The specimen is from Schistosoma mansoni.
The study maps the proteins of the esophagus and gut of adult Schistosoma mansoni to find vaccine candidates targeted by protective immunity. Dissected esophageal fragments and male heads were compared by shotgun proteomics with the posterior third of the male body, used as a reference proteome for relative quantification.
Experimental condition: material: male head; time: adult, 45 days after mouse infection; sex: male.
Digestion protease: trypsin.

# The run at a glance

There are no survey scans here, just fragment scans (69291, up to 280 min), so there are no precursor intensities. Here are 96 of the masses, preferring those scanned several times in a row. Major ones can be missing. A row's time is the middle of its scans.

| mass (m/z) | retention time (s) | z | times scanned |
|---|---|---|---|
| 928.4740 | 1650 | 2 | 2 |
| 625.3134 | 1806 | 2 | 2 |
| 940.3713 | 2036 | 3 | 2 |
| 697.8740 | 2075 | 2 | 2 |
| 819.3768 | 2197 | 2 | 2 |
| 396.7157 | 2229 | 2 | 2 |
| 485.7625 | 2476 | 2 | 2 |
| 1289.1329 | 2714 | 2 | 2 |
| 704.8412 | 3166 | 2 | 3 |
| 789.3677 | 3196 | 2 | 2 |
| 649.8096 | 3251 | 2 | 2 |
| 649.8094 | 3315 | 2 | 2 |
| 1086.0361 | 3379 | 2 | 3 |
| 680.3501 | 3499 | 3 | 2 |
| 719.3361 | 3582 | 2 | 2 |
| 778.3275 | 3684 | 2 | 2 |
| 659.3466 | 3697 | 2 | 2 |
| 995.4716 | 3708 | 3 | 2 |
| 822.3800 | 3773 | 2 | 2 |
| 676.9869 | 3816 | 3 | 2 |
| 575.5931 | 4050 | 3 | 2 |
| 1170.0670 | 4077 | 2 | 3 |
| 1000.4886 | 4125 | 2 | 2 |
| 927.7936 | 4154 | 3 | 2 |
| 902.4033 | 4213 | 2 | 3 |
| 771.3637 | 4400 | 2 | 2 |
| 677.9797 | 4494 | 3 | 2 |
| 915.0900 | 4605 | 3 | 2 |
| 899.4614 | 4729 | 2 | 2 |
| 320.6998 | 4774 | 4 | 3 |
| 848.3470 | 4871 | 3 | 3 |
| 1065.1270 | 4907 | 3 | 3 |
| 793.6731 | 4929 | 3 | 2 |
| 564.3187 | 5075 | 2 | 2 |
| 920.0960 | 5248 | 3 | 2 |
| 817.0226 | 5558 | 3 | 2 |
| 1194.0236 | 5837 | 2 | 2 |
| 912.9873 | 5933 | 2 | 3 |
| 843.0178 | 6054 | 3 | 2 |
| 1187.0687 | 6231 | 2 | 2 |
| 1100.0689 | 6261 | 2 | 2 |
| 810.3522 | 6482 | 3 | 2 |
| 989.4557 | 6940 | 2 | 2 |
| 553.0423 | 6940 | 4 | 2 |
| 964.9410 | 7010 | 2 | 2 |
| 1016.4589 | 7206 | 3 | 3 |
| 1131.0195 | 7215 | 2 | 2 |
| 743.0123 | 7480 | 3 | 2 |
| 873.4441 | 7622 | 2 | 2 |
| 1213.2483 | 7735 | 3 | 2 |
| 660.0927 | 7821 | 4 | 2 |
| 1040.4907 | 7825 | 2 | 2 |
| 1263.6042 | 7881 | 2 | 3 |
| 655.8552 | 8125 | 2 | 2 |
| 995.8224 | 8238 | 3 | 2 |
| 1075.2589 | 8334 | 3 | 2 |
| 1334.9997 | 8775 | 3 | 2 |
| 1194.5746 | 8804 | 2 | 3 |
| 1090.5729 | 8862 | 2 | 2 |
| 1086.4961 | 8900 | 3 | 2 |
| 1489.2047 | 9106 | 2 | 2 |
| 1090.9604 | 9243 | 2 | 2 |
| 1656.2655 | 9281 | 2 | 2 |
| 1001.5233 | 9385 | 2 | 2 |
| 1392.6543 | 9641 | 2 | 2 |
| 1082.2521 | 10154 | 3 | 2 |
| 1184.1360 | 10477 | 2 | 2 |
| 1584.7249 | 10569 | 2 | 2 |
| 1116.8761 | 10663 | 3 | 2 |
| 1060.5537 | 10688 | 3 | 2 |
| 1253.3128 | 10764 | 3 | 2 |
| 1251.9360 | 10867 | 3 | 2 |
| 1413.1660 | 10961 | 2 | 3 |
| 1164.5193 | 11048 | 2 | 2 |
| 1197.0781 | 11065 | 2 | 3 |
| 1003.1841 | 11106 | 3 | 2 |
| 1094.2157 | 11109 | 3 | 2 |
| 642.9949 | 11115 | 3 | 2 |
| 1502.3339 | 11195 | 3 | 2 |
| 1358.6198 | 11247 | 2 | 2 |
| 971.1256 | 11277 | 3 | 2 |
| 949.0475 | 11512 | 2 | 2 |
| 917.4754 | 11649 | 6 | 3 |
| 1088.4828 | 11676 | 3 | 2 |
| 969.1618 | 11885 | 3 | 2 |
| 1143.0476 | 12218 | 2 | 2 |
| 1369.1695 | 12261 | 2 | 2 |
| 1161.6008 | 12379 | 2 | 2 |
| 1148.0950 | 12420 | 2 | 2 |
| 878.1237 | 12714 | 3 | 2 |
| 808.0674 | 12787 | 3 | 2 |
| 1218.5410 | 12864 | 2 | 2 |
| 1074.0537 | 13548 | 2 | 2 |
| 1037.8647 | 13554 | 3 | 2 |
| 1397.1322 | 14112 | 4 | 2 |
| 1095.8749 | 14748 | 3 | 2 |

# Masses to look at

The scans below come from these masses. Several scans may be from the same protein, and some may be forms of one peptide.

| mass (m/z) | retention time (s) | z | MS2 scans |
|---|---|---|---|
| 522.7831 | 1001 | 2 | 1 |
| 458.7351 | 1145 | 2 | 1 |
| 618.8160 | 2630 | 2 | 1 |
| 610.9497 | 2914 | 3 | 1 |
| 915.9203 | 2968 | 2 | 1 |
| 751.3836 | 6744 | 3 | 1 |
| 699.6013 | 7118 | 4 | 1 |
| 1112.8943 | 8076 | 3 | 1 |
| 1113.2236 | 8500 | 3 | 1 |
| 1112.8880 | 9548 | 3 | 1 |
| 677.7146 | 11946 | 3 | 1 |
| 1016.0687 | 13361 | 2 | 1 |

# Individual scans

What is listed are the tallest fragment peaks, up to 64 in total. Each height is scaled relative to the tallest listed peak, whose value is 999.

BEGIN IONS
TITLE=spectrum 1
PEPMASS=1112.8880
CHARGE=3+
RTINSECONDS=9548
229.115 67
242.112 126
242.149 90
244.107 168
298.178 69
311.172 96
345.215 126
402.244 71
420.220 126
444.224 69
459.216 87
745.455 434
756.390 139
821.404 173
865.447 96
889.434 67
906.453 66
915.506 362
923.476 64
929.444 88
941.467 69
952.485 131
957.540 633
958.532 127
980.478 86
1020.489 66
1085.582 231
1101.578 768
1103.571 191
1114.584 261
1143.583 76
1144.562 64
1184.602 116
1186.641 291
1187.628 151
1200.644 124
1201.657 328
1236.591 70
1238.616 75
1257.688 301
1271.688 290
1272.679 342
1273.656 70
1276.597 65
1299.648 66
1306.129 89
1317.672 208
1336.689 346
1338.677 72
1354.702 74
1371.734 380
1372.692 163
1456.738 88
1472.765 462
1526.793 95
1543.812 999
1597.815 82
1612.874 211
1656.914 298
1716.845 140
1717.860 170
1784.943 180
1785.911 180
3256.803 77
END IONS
Peak identities: 402.244 y4; 444.224 internal AVWS; 865.447 b9; 915.506 y9; 1020.489 y20^2; 1101.578 y10; 1184.602 b12; 1200.644 y11; 1271.688 y12; 1336.689 b14-18; 1354.702 b14; 1526.793 y15-18; 1716.845 y17; 1717.860 y17 13C
Best match: LGVSANSVHGYVIGEHGDSSVAVWSNVNVAGVR, strong, 90%
From: L-lactate dehydrogenase (G4VQZ5)

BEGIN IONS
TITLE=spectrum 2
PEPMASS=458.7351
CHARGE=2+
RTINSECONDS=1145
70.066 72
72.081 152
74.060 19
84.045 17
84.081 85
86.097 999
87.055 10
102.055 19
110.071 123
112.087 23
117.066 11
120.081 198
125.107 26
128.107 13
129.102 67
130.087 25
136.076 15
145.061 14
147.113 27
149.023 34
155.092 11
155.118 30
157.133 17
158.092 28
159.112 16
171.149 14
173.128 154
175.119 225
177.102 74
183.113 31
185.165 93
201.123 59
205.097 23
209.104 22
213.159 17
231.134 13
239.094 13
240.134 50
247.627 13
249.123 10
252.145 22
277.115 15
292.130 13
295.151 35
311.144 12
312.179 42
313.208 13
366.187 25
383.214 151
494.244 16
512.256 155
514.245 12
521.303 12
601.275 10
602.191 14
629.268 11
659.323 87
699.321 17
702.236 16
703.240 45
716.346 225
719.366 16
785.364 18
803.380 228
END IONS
Peak identities: 84.045 Imm-E-18; 86.097 Imm-L/I; 102.055 Imm-E; 110.071 Imm-H; 112.087 Imm-R-17; 117.066 internal SG-28; 120.081 Imm-F; 145.061 internal SG; 158.092 y1-17; 173.128 a2; 175.119 y1; 177.102 internal GF-28; 183.113 b2-18; 201.123 b2; 205.097 internal GF; 209.104 internal AH; 240.134 b3-18; 247.627 y4-18^2; 249.123 internal FE-28; 277.115 internal FE; 292.130 internal SGF; 295.151 y2-17; 312.179 y2; 366.187 y3-17; 383.214 y3; 494.244 y4-18; 512.256 y4; 659.323 y5; 699.321 y6-17; 716.346 y6; 785.364 y7-18; 803.380 y7
Best match: LSGFEAHR, very strong, 99%
From: L-lactate dehydrogenase (G4VQZ5)

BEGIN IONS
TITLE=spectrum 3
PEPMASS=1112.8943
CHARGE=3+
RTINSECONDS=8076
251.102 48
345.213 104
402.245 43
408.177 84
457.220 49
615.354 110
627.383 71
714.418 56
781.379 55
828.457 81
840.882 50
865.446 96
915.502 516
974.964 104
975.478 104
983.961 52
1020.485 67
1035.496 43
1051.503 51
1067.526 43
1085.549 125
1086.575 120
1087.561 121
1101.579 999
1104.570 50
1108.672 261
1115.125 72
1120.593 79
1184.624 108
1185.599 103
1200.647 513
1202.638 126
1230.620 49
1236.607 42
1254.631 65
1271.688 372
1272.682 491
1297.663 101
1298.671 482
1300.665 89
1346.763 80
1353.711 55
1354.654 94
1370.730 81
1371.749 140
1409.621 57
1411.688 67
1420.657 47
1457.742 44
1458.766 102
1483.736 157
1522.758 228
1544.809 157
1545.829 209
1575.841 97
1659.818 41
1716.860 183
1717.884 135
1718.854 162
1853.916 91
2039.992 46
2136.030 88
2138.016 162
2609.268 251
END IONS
Same precursor as scan 1, but 25 min earlier. Shared peaks include scan 1's b12, y4, y9, y10, y11, y12, y17 and y20^2.
Peak identities: 402.245 y4; 457.220 internal VHGY; 615.354 y6; 714.418 y7; 828.457 y8; 865.446 b9; 915.502 y9; 974.964 b20-18^2; 983.961 b20^2; 1020.485 y20^2; 1067.526 b11-18; 1085.549 b11; 1101.579 y10; 1184.624 b12; 1200.647 y11; 1236.607 y24^2; 1254.631 y12-17; 1271.688 y12; 1272.682 y12 13C; 1297.663 b13; 1353.711 y13-17; 1354.654 y26^2; 1370.730 y13; 1483.736 b15; 1544.809 y15; 1659.818 y16; 1716.860 y17; 1853.916 y18; 2039.992 y20; 2136.030 y21-17; 2609.268 y25
Best match: LGVSANSVHGYVIGEHGDSSVAVWSNVNVAGVR, very strong, 99%
From: L-lactate dehydrogenase (G4VQZ5)

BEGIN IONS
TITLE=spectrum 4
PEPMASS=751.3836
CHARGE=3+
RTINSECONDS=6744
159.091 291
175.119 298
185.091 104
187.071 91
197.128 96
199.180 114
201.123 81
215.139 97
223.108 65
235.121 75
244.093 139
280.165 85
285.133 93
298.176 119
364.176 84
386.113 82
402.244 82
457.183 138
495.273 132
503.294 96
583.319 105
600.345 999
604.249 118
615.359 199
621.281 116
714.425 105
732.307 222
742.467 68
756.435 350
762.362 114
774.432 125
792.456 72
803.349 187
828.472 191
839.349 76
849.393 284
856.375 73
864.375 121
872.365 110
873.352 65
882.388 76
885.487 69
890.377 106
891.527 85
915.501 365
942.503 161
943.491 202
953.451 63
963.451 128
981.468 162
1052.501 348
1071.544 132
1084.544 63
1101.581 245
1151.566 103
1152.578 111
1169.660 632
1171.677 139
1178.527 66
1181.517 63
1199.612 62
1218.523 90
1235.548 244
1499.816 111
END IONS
Against scan 1, this peptide measures about 1084.51 Da lighter. The peaks in common include that scan's y4, y9 and y10.
Peak identities: 159.091 Imm-W; 175.119 y1; 402.244 y4; 615.359 y6; 714.425 y7; 828.472 y8; 864.375 b9-18; 882.388 b9; 915.501 y9; 963.451 b10-18; 981.468 b10; 1052.501 b11; 1084.544 y10-17; 1101.581 y10; 1151.566 b12; 1152.578 b12 13C
Best match: VIGEHGDSSVAVWSNVNVAGVR, strong, 90%
From: L-lactate dehydrogenase (G4VQZ5)

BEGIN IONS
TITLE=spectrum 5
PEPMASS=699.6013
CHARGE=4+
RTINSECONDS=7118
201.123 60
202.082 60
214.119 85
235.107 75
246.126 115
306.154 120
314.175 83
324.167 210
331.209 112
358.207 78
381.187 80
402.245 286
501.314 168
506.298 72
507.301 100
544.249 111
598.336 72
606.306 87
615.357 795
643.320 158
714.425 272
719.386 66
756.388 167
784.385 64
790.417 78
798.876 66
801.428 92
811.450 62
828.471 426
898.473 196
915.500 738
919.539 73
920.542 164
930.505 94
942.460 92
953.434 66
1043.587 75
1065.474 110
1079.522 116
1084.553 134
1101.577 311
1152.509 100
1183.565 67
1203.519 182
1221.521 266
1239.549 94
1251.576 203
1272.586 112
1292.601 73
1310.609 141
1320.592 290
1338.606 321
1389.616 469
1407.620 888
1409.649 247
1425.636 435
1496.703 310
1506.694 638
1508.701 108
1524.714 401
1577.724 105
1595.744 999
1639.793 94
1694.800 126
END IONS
Compared with scan 1, this peptide measures about 541.27 Da lighter. Recurring here: that scan's y4, y9 and y10. Shifted by that mass: scan 1's b12 to 643.320 (b6 here).
Peak identities: 202.082 internal SN; 214.119 internal NV; 306.154 b3-18; 324.167 b3; 331.209 y3; 381.187 b4; 402.245 y4; 501.314 y5; 544.249 b5; 598.336 y6-17; 615.357 y6; 643.320 b6; 714.425 y7; 811.450 y8-17; 828.471 y8; 898.473 y9-17; 915.500 y9; 942.460 b9; 1079.522 b10; 1084.553 y10-17; 1101.577 y10; 1251.576 b12; 1310.609 a13; 1320.592 b13-18; 1338.606 b13; 1407.620 b14-18; 1425.636 b14; 1496.703 a15; 1506.694 b15-18; 1524.714 b15; 1577.724 b16-18; 1595.744 b16; 1694.800 b17
Best match: SVHGYVIGEHGDSSVAVWSNVNVAGVR, very strong, 99%
From: L-lactate dehydrogenase (G4VQZ5)

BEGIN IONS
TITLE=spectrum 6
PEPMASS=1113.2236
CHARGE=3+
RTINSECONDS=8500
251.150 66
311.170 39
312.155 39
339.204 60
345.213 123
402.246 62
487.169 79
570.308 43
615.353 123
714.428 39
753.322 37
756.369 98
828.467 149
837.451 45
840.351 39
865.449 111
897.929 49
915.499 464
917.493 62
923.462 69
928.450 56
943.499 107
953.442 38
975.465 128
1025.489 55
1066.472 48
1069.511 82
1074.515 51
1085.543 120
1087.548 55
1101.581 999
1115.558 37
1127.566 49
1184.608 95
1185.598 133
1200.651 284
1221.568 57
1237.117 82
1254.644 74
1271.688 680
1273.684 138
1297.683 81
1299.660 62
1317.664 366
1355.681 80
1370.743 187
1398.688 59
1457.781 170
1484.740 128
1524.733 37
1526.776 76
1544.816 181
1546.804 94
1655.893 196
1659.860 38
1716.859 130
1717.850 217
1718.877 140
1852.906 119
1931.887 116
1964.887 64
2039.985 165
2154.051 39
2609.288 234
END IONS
Peak identities: none made
Best match: unidentified

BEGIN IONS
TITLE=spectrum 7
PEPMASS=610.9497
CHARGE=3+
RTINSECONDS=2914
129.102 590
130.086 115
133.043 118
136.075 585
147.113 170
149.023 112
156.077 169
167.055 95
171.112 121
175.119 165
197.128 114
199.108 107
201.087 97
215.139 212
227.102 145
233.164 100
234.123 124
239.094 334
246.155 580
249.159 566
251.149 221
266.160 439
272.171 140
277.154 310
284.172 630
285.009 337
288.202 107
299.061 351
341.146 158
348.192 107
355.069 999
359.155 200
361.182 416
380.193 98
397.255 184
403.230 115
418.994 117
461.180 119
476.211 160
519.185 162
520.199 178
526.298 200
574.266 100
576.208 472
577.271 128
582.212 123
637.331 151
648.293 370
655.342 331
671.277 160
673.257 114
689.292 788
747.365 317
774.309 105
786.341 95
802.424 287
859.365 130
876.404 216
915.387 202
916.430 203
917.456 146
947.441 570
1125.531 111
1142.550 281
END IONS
Peak identities: 129.102 y1-18; 130.086 y1-17; 133.043 Imm-C(cam); 147.113 y1; 171.112 b2; 266.160 y2-18; 284.172 y2; 341.146 internal PEN; 359.155 internal KDD; 380.193 internal EIH; 397.255 y3; 461.180 internal GC(cam)KD; 519.185 internal C(cam)KDD; 526.298 y4; 574.266 b5; 637.331 y5-18; 655.342 y5; 671.277 b6-18; 689.292 b6; 786.341 b7; 915.387 b8; 1125.531 y9-17; 1142.550 y9
Best match: IGC(cam)KDDPENFEEIHK, very strong, 99%
From: L-lactate dehydrogenase (G4VQZ5)

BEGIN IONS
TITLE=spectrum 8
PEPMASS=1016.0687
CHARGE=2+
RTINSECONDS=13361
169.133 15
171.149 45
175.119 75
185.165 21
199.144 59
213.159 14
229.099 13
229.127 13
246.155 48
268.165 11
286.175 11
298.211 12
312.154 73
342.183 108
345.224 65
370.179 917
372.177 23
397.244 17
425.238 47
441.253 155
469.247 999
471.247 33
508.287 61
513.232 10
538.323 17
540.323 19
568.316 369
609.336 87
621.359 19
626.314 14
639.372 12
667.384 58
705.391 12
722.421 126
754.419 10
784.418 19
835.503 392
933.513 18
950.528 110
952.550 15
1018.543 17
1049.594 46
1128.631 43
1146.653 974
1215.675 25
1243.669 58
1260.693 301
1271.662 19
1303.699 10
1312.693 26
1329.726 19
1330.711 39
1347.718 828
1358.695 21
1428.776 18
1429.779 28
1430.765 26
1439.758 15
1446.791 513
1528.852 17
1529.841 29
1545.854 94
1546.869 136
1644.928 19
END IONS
Peak identities: 171.149 internal VV-28; 175.119 y1; 185.165 internal IV-28; 199.144 internal VV; 213.159 internal IV; 229.127 y2-17; 246.155 y2; 268.165 internal VVS-18; 286.175 internal VVS; 298.211 internal VVV; 312.154 internal PVD; 345.224 y3; 425.238 internal PVDI; 508.287 y4; 538.323 internal PVDIL; 609.336 y5; 639.372 internal PVDILT; 705.391 y6-17; 722.421 y6; 835.503 y7; 950.528 y8; 1049.594 y9; 1128.631 y10-18; 1146.653 y10; 1243.669 y11-17; 1260.693 y11; 1347.718 y12; 1428.776 y13-18; 1429.779 y13-18 13C; 1446.791 y13; 1545.854 y14; 1546.869 y14 13C; 1644.928 y15
Best match: C(cam)IIVVVSNPVDILTYVAR, very strong, 99%
From: L-lactate dehydrogenase (G4VQZ5)

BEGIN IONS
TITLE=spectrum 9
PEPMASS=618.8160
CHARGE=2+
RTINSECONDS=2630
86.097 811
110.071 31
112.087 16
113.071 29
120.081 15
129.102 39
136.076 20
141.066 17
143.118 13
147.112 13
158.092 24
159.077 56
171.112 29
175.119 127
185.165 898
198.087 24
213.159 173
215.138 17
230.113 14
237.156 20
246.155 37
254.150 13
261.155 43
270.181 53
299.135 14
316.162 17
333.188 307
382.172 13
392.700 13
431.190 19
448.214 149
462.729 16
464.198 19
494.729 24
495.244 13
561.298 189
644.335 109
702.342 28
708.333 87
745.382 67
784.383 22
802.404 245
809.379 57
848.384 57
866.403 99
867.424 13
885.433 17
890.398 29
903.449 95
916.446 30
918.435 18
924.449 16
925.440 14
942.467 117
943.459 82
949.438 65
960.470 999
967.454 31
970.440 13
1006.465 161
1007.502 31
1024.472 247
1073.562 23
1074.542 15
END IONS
Peak identities: 86.097 Imm-L/I; 112.087 Imm-R-17; 141.066 internal GT-18; 143.118 internal IG-28; 158.092 y1-17; 159.077 internal GT; 171.112 internal IG; 175.119 y1; 185.165 a2; 213.159 b2; 246.155 y2; 270.181 b3; 316.162 y3-17; 333.188 y3; 431.190 y4-17; 448.214 y4; 561.298 y5; 644.335 y6-64; 708.333 y6; 745.382 y7-64; 802.404 y8-64; 809.379 y7; 848.384 y8-18; 866.403 y8; 903.449 y9-64; 949.438 y9-18; 960.470 y10-64; 967.454 y9; 1006.465 y10-18; 1024.472 y10; 1073.562 y11-64
Best match: VIGTGTM(ox)LDSAR, very strong, 99%
From: L-lactate dehydrogenase (G4VQZ5)

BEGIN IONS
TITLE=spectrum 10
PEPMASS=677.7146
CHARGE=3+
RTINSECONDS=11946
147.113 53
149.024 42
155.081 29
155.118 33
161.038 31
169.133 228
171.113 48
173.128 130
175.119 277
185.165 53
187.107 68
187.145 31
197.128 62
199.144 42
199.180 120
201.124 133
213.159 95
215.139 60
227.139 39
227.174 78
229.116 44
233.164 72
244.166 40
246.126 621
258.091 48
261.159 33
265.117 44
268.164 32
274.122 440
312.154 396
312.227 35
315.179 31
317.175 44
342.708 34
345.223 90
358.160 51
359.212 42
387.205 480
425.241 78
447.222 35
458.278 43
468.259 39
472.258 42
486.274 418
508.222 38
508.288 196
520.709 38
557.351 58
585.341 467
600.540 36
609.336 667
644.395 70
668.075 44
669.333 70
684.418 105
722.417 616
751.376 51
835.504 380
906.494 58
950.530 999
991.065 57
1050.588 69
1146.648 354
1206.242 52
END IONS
The same neutral mass as scan 8, at another charge, but 24 min earlier. The peaks in common include that scan's y1, y3, y4, y5, y6, y7, y8 and y10.
Peak identities: 169.133 internal PV-28; 171.113 internal VA; 175.119 y1; 185.165 internal IV-28; 187.107 internal VS; 187.145 internal LT-28; 197.128 internal PV; 199.144 internal VV; 199.180 internal II-28; 201.124 internal DI-28; 213.159 internal IV; 215.139 internal LT; 227.174 internal II; 229.116 internal DI; 246.126 a2; 265.117 internal TY; 274.122 b2; 312.154 internal PVD; 312.227 internal IVV; 345.223 y3; 359.212 a3; 387.205 b3; 425.241 internal PVDI; 458.278 a4; 468.259 b4-18; 486.274 b4; 508.288 y4; 585.341 b5; 609.336 y5; 684.418 b6; 722.417 y6; 835.504 y7; 950.530 y8; 1146.648 y10
Best match: C(cam)IIVVVSNPVDILTYVAR, very strong, 99%
From: L-lactate dehydrogenase (G4VQZ5)

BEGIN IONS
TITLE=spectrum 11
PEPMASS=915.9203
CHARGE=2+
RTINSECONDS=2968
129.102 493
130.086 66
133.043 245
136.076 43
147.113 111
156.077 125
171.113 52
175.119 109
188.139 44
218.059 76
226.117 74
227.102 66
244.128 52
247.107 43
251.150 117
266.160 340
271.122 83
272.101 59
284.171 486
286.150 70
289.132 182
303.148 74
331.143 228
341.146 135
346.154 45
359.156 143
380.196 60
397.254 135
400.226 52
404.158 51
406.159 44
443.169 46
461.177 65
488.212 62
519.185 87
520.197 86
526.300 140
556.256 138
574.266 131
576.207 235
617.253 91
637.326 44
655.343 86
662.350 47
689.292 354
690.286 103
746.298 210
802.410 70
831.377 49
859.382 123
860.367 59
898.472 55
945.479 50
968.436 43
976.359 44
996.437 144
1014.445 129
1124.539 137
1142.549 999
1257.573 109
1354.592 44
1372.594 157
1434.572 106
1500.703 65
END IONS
The same neutral mass as scan 7, in a different charge state. Shared peaks include scan 7's b5, b6, y1, y2, y3, y4, y5 and y9.
Peak identities: 129.102 y1-18; 130.086 y1-17; 133.043 Imm-C(cam); 147.113 y1; 171.113 b2; 218.059 internal GC(cam); 227.102 internal PE; 244.128 internal KD; 251.150 internal IH; 266.160 y2-18; 284.171 y2; 289.132 internal C(cam)K; 303.148 a3; 331.143 b3; 341.146 internal PEN; 346.154 internal GC(cam)K; 359.156 internal KDD; 397.254 y3; 404.158 internal C(cam)KD; 406.159 internal FEE; 488.212 internal PENF; 519.185 internal C(cam)KDD; 526.300 y4; 556.256 b5-18; 574.266 b5; 617.253 internal PENFE; 637.326 y5-18; 655.343 y5; 689.292 b6; 746.298 internal PENFEE; 802.410 y6; 859.382 y14^2; 1124.539 y9-18; 1142.549 y9; 1257.573 y10; 1354.592 y11-18; 1372.594 y11; 1434.572 b12; 1500.703 y12
Best match: IGC(cam)KDDPENFEEIHK, very strong, 99%
From: L-lactate dehydrogenase (G4VQZ5)

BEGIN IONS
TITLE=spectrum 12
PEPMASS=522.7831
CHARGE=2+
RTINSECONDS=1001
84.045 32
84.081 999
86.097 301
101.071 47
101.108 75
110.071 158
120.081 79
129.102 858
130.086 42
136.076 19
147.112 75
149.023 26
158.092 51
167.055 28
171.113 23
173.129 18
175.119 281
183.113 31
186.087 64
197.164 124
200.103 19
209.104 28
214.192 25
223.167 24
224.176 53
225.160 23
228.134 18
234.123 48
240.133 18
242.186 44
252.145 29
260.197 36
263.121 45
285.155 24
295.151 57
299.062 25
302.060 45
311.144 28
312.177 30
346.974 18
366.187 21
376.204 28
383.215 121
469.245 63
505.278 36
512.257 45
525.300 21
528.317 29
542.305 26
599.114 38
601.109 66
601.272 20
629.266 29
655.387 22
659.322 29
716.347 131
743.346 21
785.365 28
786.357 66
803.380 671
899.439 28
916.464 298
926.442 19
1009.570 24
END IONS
Relative to scan 2, this peptide measures about 128.10 Da heavier. Recurring here: scan 2's y1, y2, y3, y4, y5, y6 and y7.
Peak identities: 84.045 Imm-E-18; 84.081 Imm-K-17; 86.097 Imm-L/I; 101.108 a1; 110.071 Imm-H; 120.081 Imm-F; 158.092 y1-17; 175.119 y1; 209.104 internal AH; 214.192 a2; 224.176 b2-18; 225.160 b2-17; 242.186 b2; 295.151 y2-17; 312.177 y2; 366.187 y3-17; 383.215 y3; 512.257 y4; 659.322 y5; 716.347 y6; 785.365 y7-18; 786.357 y7-17; 803.380 y7; 899.439 y8-17; 916.464 y8
Best match: KLSGFEAHR, very strong, 99%
From: L-lactate dehydrogenase (G4VQZ5)

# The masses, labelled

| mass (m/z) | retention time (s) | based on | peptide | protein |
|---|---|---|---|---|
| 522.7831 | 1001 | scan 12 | KLSGFEAHR | L-lactate dehydrogenase (G4VQZ5) |
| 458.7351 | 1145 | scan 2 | LSGFEAHR | L-lactate dehydrogenase (G4VQZ5) |
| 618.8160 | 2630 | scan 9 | VIGTGTM(ox)LDSAR | L-lactate dehydrogenase (G4VQZ5) |
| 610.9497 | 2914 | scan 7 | IGC(cam)KDDPENFEEIHK | L-lactate dehydrogenase (G4VQZ5) |
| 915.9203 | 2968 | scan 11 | IGC(cam)KDDPENFEEIHK | L-lactate dehydrogenase (G4VQZ5) |
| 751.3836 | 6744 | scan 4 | VIGEHGDSSVAVWSNVNVAGVR | L-lactate dehydrogenase (G4VQZ5) |
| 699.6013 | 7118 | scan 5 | SVHGYVIGEHGDSSVAVWSNVNVAGVR | L-lactate dehydrogenase (G4VQZ5) |
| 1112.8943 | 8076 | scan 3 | LGVSANSVHGYVIGEHGDSSVAVWSNVNVAGVR | L-lactate dehydrogenase (G4VQZ5) |
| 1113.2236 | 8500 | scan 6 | not assigned | - |
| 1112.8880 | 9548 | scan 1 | LGVSANSVHGYVIGEHGDSSVAVWSNVNVAGVR | L-lactate dehydrogenase (G4VQZ5) |
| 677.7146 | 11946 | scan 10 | C(cam)IIVVVSNPVDILTYVAR | L-lactate dehydrogenase (G4VQZ5) |
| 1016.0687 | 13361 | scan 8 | C(cam)IIVVVSNPVDILTYVAR | L-lactate dehydrogenase (G4VQZ5) |

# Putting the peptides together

- Scans 1, 2, 3, 4, 5, 7, 8, 9, 10, 11 and 12: 8 peptides of L-lactate dehydrogenase (G4VQZ5). These scans cover residues 131-169, 178-210 and 218-232 of its 332 residues.